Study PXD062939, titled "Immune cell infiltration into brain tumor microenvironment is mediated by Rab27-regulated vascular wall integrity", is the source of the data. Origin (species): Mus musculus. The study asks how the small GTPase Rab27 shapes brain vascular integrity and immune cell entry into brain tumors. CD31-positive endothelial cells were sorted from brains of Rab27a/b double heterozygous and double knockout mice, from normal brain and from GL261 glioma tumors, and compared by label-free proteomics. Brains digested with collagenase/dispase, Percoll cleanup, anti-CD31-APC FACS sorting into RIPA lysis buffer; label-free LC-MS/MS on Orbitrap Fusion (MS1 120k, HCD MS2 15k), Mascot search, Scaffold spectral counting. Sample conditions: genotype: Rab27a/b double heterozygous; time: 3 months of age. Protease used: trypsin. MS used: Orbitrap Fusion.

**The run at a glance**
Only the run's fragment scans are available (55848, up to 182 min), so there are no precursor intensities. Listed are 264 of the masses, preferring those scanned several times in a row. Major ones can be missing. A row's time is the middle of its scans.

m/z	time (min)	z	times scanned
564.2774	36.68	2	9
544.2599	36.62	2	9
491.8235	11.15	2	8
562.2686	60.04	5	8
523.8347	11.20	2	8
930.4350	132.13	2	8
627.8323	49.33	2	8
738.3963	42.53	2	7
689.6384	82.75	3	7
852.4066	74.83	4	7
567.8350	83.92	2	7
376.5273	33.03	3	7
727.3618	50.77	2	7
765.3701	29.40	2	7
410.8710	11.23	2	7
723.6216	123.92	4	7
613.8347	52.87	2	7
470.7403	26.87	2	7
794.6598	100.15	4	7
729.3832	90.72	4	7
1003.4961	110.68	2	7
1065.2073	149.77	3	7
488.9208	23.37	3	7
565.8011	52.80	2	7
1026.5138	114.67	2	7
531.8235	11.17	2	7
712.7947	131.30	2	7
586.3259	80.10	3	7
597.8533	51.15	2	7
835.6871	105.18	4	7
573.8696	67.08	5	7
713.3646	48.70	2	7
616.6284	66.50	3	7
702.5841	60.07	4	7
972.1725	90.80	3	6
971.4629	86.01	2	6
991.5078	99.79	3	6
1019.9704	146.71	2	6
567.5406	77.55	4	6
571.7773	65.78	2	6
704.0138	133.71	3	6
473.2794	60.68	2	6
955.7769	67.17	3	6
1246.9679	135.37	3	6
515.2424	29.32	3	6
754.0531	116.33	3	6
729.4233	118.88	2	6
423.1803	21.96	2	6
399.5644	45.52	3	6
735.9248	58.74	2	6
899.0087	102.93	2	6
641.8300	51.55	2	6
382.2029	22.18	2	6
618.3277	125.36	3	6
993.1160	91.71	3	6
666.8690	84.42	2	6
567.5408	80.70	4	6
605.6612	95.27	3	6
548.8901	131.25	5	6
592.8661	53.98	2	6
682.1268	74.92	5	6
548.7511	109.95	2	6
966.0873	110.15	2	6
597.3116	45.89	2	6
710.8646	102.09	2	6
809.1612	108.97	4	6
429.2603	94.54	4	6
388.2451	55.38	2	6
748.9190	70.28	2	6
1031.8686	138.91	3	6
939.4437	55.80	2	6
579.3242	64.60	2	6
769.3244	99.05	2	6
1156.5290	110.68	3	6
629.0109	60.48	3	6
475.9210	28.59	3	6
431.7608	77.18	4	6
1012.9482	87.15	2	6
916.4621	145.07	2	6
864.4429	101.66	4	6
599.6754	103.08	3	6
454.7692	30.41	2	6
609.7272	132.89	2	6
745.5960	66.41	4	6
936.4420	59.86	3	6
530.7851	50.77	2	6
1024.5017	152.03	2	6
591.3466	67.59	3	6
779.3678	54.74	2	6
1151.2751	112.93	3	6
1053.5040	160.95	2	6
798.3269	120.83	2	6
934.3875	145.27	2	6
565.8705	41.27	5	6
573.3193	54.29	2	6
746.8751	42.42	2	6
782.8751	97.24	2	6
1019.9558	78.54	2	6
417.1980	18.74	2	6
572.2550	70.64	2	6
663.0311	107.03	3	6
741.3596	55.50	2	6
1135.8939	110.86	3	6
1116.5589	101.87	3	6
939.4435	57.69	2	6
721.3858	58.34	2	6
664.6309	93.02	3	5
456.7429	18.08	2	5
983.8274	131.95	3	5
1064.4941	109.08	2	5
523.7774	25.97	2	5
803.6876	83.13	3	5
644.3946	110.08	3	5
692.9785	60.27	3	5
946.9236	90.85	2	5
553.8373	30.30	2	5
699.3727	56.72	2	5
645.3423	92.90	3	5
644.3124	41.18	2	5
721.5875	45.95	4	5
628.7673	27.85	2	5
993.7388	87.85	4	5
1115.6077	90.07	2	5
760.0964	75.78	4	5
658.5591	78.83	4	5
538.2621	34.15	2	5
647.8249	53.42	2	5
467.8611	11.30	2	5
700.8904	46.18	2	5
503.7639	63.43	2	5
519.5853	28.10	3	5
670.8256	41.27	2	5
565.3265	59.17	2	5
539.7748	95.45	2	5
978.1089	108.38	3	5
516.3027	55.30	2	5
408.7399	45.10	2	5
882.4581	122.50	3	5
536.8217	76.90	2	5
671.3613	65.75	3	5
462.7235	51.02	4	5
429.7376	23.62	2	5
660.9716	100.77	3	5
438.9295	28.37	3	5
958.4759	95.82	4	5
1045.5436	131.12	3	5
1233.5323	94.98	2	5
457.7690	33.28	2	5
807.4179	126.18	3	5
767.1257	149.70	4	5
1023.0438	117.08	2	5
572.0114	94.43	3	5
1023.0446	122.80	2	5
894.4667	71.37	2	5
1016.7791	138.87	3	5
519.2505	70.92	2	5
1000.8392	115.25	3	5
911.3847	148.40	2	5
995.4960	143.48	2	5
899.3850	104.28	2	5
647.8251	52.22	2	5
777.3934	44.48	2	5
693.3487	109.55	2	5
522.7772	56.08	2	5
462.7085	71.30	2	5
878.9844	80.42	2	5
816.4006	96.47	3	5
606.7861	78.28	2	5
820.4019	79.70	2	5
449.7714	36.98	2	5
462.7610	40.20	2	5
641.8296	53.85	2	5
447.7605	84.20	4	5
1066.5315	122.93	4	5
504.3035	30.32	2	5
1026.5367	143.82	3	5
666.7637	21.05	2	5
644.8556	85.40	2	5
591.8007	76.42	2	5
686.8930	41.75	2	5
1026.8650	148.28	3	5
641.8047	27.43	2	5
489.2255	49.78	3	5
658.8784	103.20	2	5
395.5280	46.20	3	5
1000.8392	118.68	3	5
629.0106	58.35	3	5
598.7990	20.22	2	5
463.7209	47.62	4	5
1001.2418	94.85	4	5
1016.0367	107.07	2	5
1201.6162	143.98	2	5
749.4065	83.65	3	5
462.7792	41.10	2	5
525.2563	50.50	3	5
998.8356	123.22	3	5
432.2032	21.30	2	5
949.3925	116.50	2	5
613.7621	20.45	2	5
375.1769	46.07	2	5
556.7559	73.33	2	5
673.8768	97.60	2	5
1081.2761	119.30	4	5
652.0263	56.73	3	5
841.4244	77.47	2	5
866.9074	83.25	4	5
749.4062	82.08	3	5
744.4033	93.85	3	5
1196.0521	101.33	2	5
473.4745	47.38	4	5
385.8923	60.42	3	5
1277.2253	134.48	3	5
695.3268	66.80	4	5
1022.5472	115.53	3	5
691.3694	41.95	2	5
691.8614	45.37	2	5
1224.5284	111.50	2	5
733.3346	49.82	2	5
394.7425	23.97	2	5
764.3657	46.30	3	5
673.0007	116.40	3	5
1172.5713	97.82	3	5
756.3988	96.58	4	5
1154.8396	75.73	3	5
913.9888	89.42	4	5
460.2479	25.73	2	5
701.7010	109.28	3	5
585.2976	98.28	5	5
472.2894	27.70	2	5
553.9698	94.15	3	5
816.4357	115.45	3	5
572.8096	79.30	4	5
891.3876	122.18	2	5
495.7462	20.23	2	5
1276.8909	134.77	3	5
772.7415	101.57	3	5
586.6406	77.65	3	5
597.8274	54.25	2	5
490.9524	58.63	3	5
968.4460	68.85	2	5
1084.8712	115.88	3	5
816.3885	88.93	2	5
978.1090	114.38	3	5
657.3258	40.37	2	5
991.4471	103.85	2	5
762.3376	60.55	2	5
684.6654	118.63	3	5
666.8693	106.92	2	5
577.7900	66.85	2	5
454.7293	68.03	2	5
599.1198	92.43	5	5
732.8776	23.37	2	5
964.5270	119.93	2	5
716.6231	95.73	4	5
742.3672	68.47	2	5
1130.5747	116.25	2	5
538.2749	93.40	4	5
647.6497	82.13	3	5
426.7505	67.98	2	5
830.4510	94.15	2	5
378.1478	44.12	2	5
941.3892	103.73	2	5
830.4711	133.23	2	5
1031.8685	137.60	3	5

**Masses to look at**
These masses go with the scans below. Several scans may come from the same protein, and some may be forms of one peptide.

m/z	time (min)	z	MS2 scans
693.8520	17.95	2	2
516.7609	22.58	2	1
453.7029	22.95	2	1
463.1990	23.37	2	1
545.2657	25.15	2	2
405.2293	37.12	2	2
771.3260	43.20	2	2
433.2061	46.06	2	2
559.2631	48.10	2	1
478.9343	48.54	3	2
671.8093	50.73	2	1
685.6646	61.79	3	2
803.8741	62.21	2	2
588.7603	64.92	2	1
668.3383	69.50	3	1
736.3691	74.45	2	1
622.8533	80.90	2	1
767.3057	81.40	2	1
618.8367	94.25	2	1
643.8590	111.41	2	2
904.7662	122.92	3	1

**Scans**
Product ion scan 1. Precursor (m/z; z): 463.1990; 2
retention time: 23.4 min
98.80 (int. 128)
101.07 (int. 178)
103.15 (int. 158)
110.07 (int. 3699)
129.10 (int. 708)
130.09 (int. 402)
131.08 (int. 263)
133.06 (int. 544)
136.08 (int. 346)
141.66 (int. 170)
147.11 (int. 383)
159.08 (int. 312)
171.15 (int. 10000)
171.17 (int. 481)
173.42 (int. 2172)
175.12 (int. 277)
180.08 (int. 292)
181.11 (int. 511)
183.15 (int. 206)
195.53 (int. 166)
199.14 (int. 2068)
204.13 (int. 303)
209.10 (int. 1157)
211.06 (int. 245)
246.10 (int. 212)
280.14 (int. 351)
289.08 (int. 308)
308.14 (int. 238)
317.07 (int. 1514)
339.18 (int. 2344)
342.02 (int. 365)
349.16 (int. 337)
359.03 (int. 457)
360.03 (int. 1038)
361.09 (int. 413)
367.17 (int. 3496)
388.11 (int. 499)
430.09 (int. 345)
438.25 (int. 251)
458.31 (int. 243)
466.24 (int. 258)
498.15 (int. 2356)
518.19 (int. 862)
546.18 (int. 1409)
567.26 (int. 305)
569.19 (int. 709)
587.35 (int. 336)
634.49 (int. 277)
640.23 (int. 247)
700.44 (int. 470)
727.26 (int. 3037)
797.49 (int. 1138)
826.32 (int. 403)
Top hit: no peptide assigned

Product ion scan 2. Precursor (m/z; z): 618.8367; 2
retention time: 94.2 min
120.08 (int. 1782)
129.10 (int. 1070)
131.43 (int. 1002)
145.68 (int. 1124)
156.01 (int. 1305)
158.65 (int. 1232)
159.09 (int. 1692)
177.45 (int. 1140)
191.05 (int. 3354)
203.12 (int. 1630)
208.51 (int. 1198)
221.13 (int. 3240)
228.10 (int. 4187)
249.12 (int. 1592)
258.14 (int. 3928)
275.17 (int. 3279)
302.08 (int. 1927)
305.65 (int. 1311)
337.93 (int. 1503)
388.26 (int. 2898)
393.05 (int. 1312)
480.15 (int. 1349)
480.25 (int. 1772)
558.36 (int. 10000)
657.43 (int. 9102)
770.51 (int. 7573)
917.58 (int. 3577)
Top hit: GC[+58.0055]TFLVGLIQK 90%
Source protein: Calpain-2 catalytic subunit (Capn2, O08529)
Fragment ions: y5 = 558.36, y6 = 657.43, y7 = 770.51, y2-NH3 = 258.14, y8 = 917.58, a2 = 191.05, y2 = 275.17, internal TF-CO = 221.13, y3 = 388.26, b3-H2O = 302.08, Imm-F = 120.08, internal TF = 249.12, y1-H2O = 129.10

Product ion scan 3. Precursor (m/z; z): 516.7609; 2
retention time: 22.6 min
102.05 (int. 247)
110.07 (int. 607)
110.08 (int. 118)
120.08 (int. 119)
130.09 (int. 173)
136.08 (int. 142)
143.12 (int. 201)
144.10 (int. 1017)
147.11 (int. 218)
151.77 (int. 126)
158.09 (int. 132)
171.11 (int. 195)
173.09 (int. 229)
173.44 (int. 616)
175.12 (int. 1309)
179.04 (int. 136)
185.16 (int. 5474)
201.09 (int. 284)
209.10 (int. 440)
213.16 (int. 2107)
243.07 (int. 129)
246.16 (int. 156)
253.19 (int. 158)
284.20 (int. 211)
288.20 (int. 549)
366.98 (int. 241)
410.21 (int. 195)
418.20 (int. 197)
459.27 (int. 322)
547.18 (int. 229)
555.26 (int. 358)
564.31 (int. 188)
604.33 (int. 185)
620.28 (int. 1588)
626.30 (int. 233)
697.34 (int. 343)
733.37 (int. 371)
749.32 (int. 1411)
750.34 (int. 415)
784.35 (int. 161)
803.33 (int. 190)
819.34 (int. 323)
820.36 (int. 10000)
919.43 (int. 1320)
Top hit: IVAEC[+58.0055]NAVR 90%
Source protein: Catenin alpha-1 (Ctnna1, P26231) (or a close relative)
Fragment ions: y7 = 820.36, a2 = 185.16, b2 = 213.16, y5 = 620.28, y6 = 749.32, y8 = 919.43, y1 = 175.12, y4 = 459.27, internal AE = 201.09, Imm-E = 102.05, internal AE-CO = 173.09, b3 = 284.20, internal VA-CO = 143.12, internal VA = 171.11, y7-NH3 = 803.33, y1-NH3 = 158.09
Probable second peptide in the scan: HALLEADVAAHQDR [z=3] - b2 = 209.10, y3 = 418.20, y4 = 555.26, b5 = 564.31, y6 = 697.34

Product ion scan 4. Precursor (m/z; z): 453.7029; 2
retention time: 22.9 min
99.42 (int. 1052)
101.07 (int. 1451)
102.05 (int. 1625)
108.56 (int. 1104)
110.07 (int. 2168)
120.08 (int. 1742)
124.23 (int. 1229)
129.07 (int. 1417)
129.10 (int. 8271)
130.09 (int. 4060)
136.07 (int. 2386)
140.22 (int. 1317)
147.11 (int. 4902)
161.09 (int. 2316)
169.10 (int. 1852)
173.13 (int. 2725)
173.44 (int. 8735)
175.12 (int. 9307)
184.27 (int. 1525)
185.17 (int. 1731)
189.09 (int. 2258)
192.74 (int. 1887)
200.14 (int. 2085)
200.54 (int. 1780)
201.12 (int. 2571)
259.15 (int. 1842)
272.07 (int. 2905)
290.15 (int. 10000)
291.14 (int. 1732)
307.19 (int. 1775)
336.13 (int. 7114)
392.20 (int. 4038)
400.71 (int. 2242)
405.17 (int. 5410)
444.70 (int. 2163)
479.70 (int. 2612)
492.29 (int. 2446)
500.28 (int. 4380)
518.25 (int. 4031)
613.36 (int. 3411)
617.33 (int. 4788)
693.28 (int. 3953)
Top hit: QC[+58.0055]VIDDR 90%
Source protein: Ras-related protein R-Ras2 (Rras2, P62071)
Fragment ions: y2 = 290.15, y1 = 175.12, y3 = 405.17, y5 = 617.33, y4 = 518.25, b2-H2O = 272.07, precursor-H2O^2+ = 444.70, a1 = 101.07

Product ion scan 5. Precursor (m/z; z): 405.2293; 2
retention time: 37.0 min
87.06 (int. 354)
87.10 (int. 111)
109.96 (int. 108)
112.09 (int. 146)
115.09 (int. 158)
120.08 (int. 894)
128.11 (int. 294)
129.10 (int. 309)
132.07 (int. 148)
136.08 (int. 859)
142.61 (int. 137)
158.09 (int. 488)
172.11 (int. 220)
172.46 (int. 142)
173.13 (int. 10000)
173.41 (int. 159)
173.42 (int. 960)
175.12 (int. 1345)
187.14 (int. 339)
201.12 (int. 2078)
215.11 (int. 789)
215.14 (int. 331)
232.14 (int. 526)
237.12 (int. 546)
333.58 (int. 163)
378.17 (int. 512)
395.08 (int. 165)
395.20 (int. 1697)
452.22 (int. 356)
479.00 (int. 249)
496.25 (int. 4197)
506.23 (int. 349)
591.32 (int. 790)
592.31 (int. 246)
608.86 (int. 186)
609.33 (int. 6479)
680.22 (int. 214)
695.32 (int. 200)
Top hit: SLLTYGR 99%
Source protein: Cytochrome b-c1 complex subunit 1, mitochondrial (Uqcrc1, Q9CZ13)
Fragment ions: a2 = 173.13, y5 = 609.33, y4 = 496.25, b2 = 201.12, y3 = 395.20, y1 = 175.12, Imm-Y = 136.08, y5-H2O = 591.32, y2-NH3 = 215.11, y2 = 232.14, y3-NH3 = 378.17, y1-NH3 = 158.09, internal LT-CO = 187.14, internal LT = 215.14, y5-NH3 = 592.31, Imm-R-NH3 = 112.09

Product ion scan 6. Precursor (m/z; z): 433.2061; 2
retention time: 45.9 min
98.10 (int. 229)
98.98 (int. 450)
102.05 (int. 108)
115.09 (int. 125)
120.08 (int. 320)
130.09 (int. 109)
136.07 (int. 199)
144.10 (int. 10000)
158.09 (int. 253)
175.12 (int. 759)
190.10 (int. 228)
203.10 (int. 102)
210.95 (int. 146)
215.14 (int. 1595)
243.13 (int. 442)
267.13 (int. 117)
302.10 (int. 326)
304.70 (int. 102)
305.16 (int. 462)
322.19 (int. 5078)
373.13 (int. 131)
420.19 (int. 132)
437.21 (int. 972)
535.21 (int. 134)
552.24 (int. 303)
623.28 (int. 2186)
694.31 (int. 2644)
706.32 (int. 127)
Top hit: ELDDAFR 35%; or ELDADFR 35%
The order of two neighbouring residues is in doubt.
Source protein: Serine/threonine-protein kinase MRCK alpha (Cdc42bpa, Q3UU96) (or a close relative), if the peptide is right
Fragment ions (best match): y2 = 322.19, y5 = 623.28, a2 = 215.14, y1 = 175.12, y2-NH3 = 305.16, b2 = 243.13, internal DDA = 302.10, Imm-F = 120.08, y1-NH3 = 158.09, a1 = 102.05

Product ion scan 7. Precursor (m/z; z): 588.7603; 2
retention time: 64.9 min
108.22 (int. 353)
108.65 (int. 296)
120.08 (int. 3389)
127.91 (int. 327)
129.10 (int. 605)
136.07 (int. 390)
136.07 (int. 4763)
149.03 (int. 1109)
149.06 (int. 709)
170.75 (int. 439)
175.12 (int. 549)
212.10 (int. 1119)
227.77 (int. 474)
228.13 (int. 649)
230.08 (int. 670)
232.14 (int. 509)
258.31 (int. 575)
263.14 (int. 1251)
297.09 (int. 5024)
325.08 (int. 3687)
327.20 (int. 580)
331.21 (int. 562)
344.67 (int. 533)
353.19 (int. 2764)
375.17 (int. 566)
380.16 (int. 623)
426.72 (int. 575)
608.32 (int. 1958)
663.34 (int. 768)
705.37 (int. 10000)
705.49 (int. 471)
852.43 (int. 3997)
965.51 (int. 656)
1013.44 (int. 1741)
Top hit: YC[+58.0055]FPNYVGR 90%
Source protein: Alpha-centractin (Actr1a, P61164) (or a close relative)
Fragment ions: y6 = 705.37, a2 = 297.09, Imm-Y = 136.07, y7 = 852.43, b2 = 325.08, Imm-F = 120.08, y6^2+ = 353.19, y5 = 608.32, y8 = 1013.44, internal YV = 263.14, internal PN = 212.10, y7^2+ = 426.72, internal PNY = 375.17, y3 = 331.21, y1 = 175.12, y6-NH3^2+ = 344.67, y2 = 232.14

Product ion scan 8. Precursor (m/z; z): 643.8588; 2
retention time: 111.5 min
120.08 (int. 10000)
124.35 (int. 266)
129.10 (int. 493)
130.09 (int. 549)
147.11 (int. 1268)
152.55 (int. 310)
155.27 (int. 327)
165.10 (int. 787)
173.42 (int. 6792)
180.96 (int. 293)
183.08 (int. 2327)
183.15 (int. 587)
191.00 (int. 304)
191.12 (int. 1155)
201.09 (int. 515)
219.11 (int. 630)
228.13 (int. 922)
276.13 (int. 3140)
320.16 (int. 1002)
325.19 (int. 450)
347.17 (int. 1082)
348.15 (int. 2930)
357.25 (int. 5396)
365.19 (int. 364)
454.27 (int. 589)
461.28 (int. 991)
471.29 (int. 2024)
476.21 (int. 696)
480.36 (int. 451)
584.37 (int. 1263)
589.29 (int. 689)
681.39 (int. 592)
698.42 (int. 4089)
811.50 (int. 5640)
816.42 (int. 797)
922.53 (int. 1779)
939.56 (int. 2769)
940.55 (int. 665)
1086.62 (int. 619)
Top hit: [Acetyl]-SAFQINLNPLK 99%
Source protein: Synaptophysin-like protein 1 (Sypl1, O09117)
Fragment ions: Imm-F = 120.08, y7 = 811.50, y3 = 357.25, y6 = 698.42, internal FQ = 276.13, b3 = 348.15, y8 = 939.56, b2-H2O = 183.08, y4 = 471.29, y8-NH3 = 922.53, y1 = 147.11, y5 = 584.37, internal AF-CO = 191.12, internal AFQ = 347.17, a3 = 320.16, internal IN = 228.13, b7 = 816.42, b4 = 476.21, b5 = 589.29, internal AF = 219.11, y9 = 1086.62, y6-NH3 = 681.39, y4-NH3 = 454.27, y1-NH3 = 130.09, b2 = 201.09, y1-H2O = 129.10, internal LNP = 325.19

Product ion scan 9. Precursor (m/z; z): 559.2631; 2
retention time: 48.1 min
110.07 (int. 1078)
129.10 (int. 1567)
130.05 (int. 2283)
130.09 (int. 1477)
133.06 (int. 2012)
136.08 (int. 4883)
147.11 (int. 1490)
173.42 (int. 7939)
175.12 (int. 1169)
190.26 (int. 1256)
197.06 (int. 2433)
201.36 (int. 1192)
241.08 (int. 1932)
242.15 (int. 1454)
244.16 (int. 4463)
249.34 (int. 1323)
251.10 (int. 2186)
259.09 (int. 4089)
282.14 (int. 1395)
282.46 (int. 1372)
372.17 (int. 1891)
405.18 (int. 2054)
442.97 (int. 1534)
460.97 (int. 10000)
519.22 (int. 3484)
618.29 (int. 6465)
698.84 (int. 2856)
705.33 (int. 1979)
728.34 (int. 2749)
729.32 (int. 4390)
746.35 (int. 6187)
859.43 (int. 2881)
Top hit: [+27.9949]-TEIQVNC[+58.0055]PK 35%
Source protein: Synaptophysin-like protein 1 (Sypl1, O09117), if the peptide is right
Fragment ions: y5 = 618.29, y6 = 746.35, y2 = 244.16, y6-NH3 = 729.32, b2 = 259.09, y4 = 519.22, y7 = 859.43, b1 = 130.05, y3 = 405.18, b2-H2O = 241.08, b3 = 372.17, y1-H2O = 129.10, y1 = 147.11, y1-NH3 = 130.09, internal IQ = 242.15

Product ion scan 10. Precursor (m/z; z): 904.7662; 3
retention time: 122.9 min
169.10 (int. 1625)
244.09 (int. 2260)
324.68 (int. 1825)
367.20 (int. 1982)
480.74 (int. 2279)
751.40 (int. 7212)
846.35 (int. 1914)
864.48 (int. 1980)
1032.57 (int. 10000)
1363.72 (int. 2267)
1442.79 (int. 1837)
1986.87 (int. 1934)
Top hit: NEC[+58.0055]LEAGALFQDPSFPALPSSLGYK 90%
Source protein: Calpain-2 catalytic subunit (Capn2, O08529)
Fragment ions: y10 = 1032.57, y7 = 751.40, y13 = 1363.72, b2 = 244.09, y3 = 367.20, y8 = 864.48, internal PA = 169.10

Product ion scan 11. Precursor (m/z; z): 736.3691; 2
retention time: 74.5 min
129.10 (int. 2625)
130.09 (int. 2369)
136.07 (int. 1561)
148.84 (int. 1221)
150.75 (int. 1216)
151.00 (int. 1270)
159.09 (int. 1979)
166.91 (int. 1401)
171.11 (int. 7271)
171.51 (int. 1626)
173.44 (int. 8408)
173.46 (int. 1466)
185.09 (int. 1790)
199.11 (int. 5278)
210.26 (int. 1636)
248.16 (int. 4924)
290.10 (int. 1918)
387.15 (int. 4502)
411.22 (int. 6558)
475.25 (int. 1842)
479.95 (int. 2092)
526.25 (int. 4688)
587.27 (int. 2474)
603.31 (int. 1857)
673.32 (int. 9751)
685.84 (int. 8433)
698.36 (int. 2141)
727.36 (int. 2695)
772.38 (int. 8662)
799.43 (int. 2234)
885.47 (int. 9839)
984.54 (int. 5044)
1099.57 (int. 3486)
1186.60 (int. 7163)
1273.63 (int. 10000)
Top hit: TPSSDVLVFDYTK 99%
Source protein: Histone-binding protein RBBP4 (Rbbp4, Q60972) (or a close relative)
Fragment ions: y11 = 1273.63, y7 = 885.47, y5 = 673.32, y6 = 772.38, y12^2+ = 685.84, a2 = 171.11, y10 = 1186.60, y3 = 411.22, b2 = 199.11, y8 = 984.54, y2 = 248.16, y4 = 526.25, internal PSSD = 387.15, y9 = 1099.57, precursor-H2O^2+ = 727.36, y1-H2O = 129.10, b6 = 587.27, y1-NH3 = 130.09, internal SSD = 290.10, internal PS = 185.09, Imm-Y = 136.07

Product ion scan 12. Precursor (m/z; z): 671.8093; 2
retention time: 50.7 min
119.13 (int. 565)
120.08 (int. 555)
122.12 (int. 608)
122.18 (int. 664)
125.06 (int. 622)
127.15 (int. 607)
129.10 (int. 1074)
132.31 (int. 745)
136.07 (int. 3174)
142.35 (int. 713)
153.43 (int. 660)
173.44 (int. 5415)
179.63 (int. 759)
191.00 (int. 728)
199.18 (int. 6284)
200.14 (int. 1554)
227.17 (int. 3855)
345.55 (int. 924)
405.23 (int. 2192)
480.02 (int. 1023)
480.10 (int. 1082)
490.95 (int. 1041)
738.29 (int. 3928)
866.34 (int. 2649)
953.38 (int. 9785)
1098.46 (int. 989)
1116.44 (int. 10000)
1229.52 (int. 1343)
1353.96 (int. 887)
Top hit: ILYSQC[+58.0055]GDVMR 90%
Source protein: Myosin light polypeptide 6 (Myl6, Q60605)
Fragment ions: y9 = 1116.44, y8 = 953.38, a2 = 199.18, y6 = 738.29, b2 = 227.17, Imm-Y = 136.07, y7 = 866.34, y3 = 405.23, y10 = 1229.52

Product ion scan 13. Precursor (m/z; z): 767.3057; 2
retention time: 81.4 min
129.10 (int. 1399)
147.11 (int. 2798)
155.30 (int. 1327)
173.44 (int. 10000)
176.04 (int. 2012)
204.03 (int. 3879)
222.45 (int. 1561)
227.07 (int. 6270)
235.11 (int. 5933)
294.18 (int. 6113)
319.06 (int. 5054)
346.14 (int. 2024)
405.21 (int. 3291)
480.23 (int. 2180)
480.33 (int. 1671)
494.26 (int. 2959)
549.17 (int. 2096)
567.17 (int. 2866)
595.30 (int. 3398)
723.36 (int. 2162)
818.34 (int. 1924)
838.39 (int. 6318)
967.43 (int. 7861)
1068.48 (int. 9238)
Top hit: [+42.0106]-C[+58.0055]DFTEDQTAEFK 90%
Source protein: Myosin light polypeptide 6 (Myl6, Q60605)
Fragment ions: y9 = 1068.48, y8 = 967.43, y7 = 838.39, y2 = 294.18, b2 = 319.06, b1 = 204.03, y5 = 595.30, y3-H2O = 405.21, y4 = 494.26, b4 = 567.17, y1 = 147.11, y6 = 723.36, b4-H2O = 549.17, a1 = 176.04, y1-H2O = 129.10

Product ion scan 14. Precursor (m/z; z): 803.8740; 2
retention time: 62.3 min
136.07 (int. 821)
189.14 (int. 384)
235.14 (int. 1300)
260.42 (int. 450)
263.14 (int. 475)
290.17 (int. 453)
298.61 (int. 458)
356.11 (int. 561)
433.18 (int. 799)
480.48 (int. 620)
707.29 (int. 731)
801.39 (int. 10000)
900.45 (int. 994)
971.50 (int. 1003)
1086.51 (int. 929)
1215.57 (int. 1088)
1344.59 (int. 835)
Top hit: VYEEDAVPGLTPC[+58.0055]R 90%
Source protein: Cytochrome b-c1 complex subunit 1, mitochondrial (Uqcrc1, Q9CZ13)
Fragment ions: y7 = 801.39, a2 = 235.14, y11 = 1215.57, y9 = 971.50, y8 = 900.45, y10 = 1086.51, y12 = 1344.59, Imm-Y = 136.07, y3 = 433.18, b6 = 707.29, b2 = 263.14

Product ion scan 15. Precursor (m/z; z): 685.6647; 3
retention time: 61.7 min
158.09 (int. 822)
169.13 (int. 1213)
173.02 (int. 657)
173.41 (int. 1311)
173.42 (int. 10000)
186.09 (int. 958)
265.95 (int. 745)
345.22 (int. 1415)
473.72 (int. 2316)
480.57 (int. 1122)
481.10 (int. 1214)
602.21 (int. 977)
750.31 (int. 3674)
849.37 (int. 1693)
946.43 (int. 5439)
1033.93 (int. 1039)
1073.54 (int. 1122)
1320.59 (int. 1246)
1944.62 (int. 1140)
Top hit: NALVSHLDGTTPVC[+58.0055]EDIGR 90%
Source protein: Cytochrome b-c1 complex subunit 1, mitochondrial (Uqcrc1, Q9CZ13)
Fragment ions: y8 = 946.43, y6 = 750.31, y8^2+ = 473.72, y7 = 849.37, y3 = 345.22, internal PVC[+58.0055]ED = 602.21, b2 = 186.09, a2 = 158.09

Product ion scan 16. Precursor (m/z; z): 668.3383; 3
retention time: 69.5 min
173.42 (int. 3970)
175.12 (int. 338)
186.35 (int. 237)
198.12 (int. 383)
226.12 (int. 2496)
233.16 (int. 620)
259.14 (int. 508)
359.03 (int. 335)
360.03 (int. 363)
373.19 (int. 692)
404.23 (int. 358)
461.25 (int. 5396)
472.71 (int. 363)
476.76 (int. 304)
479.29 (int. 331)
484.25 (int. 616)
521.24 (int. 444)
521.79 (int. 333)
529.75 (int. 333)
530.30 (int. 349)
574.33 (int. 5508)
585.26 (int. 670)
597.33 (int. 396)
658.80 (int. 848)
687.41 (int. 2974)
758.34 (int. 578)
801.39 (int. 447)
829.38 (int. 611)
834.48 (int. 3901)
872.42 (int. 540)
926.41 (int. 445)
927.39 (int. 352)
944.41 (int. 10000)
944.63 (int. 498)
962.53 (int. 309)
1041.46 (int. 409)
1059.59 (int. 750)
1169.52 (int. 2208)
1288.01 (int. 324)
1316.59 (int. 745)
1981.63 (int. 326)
Top hit: RPTEIC[+58.0055]ADPQFIIGGATR 90%
Source protein: Calpain-2 catalytic subunit (Capn2, O08529)
Fragment ions: b8 = 944.41, y6 = 574.33, y5 = 461.25, y8 = 834.48, y7 = 687.41, internal PQ = 226.12, b10 = 1169.52, b11^2+ = 658.80, y10 = 1059.59, b11 = 1316.59, internal PQF = 373.19, b10^2+ = 585.26, b4 = 484.25, b7 = 829.38, b6 = 758.34, y2-NH3 = 259.14, a7 = 801.39, b8-H2O = 926.41, b9^2+ = 521.24, b9 = 1041.46, b5 = 597.33, internal PQ-CO = 198.12, b8^2+ = 472.71, y4 = 404.23, b8-NH3 = 927.39, y10^2+ = 530.30, y1 = 175.12, y10-NH3^2+ = 521.79, y9 = 962.53

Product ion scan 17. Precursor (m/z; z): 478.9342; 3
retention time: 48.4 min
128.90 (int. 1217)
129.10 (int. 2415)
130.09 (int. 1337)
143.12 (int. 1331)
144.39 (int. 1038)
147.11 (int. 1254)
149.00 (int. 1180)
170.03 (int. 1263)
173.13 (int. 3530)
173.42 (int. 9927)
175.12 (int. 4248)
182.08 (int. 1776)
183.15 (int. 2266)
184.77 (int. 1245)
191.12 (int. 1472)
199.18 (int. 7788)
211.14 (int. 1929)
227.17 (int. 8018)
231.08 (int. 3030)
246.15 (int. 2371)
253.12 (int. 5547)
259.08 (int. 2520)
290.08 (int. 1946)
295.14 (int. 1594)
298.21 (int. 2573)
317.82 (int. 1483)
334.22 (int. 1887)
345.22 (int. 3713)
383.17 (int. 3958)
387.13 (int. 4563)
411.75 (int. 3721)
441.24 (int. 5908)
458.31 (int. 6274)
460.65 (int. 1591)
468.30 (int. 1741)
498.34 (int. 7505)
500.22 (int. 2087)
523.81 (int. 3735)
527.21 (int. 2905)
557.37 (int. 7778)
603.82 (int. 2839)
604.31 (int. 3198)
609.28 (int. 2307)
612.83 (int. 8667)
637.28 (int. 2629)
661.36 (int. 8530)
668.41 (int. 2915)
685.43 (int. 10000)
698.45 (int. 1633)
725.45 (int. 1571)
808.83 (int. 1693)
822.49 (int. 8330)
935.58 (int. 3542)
Top hit: LPC[+58.0055]QLHQVIVAR 90%
Source protein: Calpain-2 catalytic subunit (Capn2, O08529)
Fragment ions: y6 = 685.43, y10^2+ = 612.83, y11^2+ = 661.36, y7 = 822.49, y5 = 557.37, y4 = 458.31, y11^3+ = 441.24, internal PC[+58.0055]Q = 387.13, y1 = 175.12, y9-NH3^2+ = 523.81, y7^2+ = 411.75, y3 = 345.22, y8 = 935.58, y10-NH3^2+ = 604.31, internal PC[+58.0055]-CO = 231.08, y6-NH3 = 668.41, internal PC[+58.0055]QLH = 637.28, internal PC[+58.0055] = 259.08, y2 = 246.15, a2 = 183.15, b4 = 500.22, internal C[+58.0055]Q = 290.08, b2 = 211.14, y8^2+ = 468.30

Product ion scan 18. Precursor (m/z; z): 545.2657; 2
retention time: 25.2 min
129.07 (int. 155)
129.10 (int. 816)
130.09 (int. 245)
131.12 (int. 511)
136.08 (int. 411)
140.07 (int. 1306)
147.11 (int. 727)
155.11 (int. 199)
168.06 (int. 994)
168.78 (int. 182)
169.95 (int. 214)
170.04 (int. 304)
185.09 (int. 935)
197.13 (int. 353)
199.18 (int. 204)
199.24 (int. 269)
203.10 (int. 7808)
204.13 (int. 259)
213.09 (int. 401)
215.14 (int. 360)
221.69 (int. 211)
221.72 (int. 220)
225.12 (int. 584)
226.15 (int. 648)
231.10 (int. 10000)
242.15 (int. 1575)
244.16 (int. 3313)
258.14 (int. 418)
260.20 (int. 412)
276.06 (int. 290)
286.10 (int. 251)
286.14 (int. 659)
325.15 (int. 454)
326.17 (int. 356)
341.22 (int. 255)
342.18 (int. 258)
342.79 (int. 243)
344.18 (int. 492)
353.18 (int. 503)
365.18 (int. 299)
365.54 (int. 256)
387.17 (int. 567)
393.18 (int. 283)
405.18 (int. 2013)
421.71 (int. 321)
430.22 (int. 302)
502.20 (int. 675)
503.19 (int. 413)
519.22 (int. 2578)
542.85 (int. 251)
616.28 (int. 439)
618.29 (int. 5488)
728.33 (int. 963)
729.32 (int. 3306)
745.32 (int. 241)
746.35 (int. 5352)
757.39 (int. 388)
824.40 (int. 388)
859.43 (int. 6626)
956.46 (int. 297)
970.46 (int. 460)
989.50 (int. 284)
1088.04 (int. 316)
Top hit: TEIQVNC[+58.0055]PK 90%
Source protein: Synaptophysin-like protein 1 (Sypl1, O09117)
Fragment ions: b2 = 231.10, a2 = 203.10, y7 = 859.43, y5 = 618.29, y6 = 746.35, y2 = 244.16, y6-NH3 = 729.32, y4 = 519.22, y3 = 405.18, internal IQ = 242.15, y1-H2O = 129.10, y1 = 147.11, y4-NH3 = 502.20, y2-H2O = 226.15, y3-H2O = 387.17, b3 = 344.18, y8-H2O = 970.46, internal QVNC[+58.0055] = 503.19, b2-H2O = 213.09, b3-H2O = 326.17, y7-NH3^2+ = 421.71, y7^2+ = 430.22, internal NC[+58.0055] = 276.06, internal QVN = 342.18, internal IQV = 341.22, y1-NH3 = 130.09

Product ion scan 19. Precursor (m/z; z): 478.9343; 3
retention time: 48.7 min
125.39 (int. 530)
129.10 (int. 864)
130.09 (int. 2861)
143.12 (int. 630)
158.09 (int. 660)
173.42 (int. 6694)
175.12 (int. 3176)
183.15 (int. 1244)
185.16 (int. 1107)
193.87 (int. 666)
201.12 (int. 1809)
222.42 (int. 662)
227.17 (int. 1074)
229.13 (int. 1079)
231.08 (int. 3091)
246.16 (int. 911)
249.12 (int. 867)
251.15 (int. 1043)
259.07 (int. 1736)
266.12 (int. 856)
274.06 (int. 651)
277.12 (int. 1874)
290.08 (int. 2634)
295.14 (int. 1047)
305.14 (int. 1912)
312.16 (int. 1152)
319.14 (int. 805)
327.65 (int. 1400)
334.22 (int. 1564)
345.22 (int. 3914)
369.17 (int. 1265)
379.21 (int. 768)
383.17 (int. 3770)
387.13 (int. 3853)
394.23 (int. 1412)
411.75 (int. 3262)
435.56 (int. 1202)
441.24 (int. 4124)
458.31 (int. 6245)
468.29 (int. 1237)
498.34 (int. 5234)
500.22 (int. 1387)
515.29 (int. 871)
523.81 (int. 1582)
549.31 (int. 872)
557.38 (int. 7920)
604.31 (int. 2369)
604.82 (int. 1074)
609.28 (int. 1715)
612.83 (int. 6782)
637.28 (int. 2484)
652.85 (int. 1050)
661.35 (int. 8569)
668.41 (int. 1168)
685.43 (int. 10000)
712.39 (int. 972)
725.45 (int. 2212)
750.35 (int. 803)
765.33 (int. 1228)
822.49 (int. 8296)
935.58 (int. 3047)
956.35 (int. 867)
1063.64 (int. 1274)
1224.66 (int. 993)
Same precursor as scan 17 and at about the same time. Recurring here: scan 17's y6, y7, y7^2+, y8, y8^2+, y10^2+, y11^2+ and y11^3+.
Top hit: LPC[+58.0055]QLHQVIVAR 90%
Source protein: Calpain-2 catalytic subunit (Capn2, O08529)
Fragment ions: y6 = 685.43, y11^2+ = 661.35, y7 = 822.49, y5 = 557.38, y10^2+ = 612.83, y4 = 458.31, y11^3+ = 441.24, y3 = 345.22, internal PC[+58.0055]Q = 387.13, y7^2+ = 411.75, y1 = 175.12, internal PC[+58.0055]-CO = 231.08, y8 = 935.58, internal C[+58.0055]Q = 290.08, internal PC[+58.0055]QLH = 637.28, y10-NH3^2+ = 604.31, internal PC[+58.0055] = 259.07, y9-NH3^2+ = 523.81, b4 = 500.22, y9 = 1063.64, a2 = 183.15, y8^2+ = 468.29, y6-NH3 = 668.41, y2-NH3 = 229.13, y11-NH3^2+ = 652.85, internal LH = 251.15, y10 = 1224.66, y2 = 246.16, internal HQ = 266.12, internal QLH = 379.21, y1-NH3 = 158.09

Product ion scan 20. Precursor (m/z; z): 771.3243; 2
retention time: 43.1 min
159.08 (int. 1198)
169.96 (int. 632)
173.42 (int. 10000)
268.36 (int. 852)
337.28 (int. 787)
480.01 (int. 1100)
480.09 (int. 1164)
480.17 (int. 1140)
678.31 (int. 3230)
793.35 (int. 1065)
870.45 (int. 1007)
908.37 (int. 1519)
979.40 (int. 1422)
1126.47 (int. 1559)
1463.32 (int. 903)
Top hit: SAAGEFADDPC[+58.0055]SSVK 90%
Source protein: Catenin alpha-1 (Ctnna1, P26231)
Fragment ions: y6 = 678.31, y10 = 1126.47, y8 = 908.37, y9 = 979.40, b2 = 159.08, y7 = 793.35

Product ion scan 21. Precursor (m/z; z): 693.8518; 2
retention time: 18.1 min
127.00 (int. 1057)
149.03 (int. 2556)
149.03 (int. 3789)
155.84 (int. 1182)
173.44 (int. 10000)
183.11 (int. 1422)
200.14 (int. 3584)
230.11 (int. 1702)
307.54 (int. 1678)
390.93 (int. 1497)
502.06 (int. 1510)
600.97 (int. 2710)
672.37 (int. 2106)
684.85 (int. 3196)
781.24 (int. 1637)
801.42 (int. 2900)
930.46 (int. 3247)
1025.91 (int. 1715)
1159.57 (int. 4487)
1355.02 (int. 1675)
Top hit: QVTQEEGQQLAR 90%
Source protein: Ras-related protein R-Ras2 (Rras2, P62071)
Fragment ions: y10 = 1159.57, a2 = 200.14, y8 = 930.46, precursor-H2O^2+ = 684.85, y7 = 801.42, y6 = 672.37

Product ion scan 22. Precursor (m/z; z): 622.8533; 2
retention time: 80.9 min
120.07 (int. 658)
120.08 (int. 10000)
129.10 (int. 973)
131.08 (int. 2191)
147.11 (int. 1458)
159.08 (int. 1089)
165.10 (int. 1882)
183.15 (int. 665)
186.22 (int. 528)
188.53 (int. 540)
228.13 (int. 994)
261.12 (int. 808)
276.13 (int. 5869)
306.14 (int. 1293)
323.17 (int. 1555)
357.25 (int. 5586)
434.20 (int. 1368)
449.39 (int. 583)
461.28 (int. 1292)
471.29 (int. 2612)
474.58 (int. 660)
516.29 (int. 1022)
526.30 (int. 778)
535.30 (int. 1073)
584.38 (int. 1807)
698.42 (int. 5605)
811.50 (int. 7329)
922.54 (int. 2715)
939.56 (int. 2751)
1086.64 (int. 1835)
Against scan 8, the neutral mass is about 42.01 Da lighter. The peaks in common include that scan's y1, y3, y4, y5, y6, y7, y8 and y9. Moved by the same mass: that scan's b2 to 159.08, b3 to 306.14, b4 to 434.20.
Top hit: SAFQINLNPLK 99%
Source protein: Synaptophysin-like protein 1 (Sypl1, O09117)
Fragment ions: Imm-F = 120.08, y7 = 811.50, internal FQ = 276.13, y6 = 698.42, y3 = 357.25, y8 = 939.56, y8-NH3 = 922.54, y4 = 471.29, a2 = 131.08, y9 = 1086.64, y5 = 584.38, y1 = 147.11, b4 = 434.20, b3 = 306.14, b2 = 159.08, y9-NH3^2+ = 535.30, internal IN = 228.13, y1-H2O = 129.10

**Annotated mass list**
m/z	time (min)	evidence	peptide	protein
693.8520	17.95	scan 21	QVTQEEGQQLAR	Rras2
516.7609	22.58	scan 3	IVAEC[+58.0055]NAVR	Ctnna1 (or a close relative)
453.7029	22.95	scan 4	QC[+58.0055]VIDDR	Rras2
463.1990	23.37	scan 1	not assigned	-
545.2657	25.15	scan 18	TEIQVNC[+58.0055]PK	Sypl1
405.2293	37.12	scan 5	SLLTYGR	Uqcrc1
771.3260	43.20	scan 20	SAAGEFADDPC[+58.0055]SSVK	Ctnna1
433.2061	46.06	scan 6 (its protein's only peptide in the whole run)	ELDDAFR (only a guess)	Cdc42bpa (or a close relative), if the peptide is right (rests on one peptide)
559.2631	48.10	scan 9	[+27.9949]-TEIQVNC[+58.0055]PK (only a guess)	Sypl1, if the peptide is right
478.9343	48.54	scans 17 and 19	LPC[+58.0055]QLHQVIVAR	Capn2
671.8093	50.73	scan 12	ILYSQC[+58.0055]GDVMR	Myl6
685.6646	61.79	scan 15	NALVSHLDGTTPVC[+58.0055]EDIGR	Uqcrc1
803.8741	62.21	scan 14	VYEEDAVPGLTPC[+58.0055]R	Uqcrc1
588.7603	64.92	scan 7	YC[+58.0055]FPNYVGR	Actr1a (or a close relative)
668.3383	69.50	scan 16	RPTEIC[+58.0055]ADPQFIIGGATR	Capn2
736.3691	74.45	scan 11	TPSSDVLVFDYTK	Rbbp4 (or a close relative)
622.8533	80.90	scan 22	SAFQINLNPLK	Sypl1
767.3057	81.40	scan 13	[+42.0106]-C[+58.0055]DFTEDQTAEFK	Myl6
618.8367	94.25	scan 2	GC[+58.0055]TFLVGLIQK	Capn2
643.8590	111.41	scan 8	[Acetyl]-SAFQINLNPLK	Sypl1
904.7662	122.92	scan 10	NEC[+58.0055]LEAGALFQDPSFPALPSSLGYK	Capn2

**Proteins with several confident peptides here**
- Scans 2, 10, 16, 17 and 19: 4 peptides of Calpain-2 catalytic subunit (Capn2, O08529). These scans cover residues 37-61, 77-94, 404-414 and 638-649 of its 700 residues.
- Scans 3 and 20: 2 peptides of Catenin alpha-1 (Ctnna1, P26231). These scans cover residues 106-120 and 333-341 of its 906 residues. 1 of the peptides could also come from a close relative.
- Scans 4 and 21: 2 peptides of Ras-related protein R-Ras2 (Rras2, P62071). These scans cover residues 54-60 and 136-147 of its 204 residues.
- Scans 5, 14 and 15: 3 peptides of Cytochrome b-c1 complex subunit 1, mitochondrial (Uqcrc1, Q9CZ13). These scans cover residues 256-269 and 397-422 of its 480 residues.
- Scans 8, 18 and 22: 2 peptides of Synaptophysin-like protein 1 (Sypl1, O09117). These scans cover residues 20-30 and 58-66 of its 261 residues. Scan 9 may belong here too.
- Scans 12 and 13: 2 peptides of Myosin light polypeptide 6 (Myl6, Q60605). These scans cover residues 2-13 and 27-37 of its 151 residues.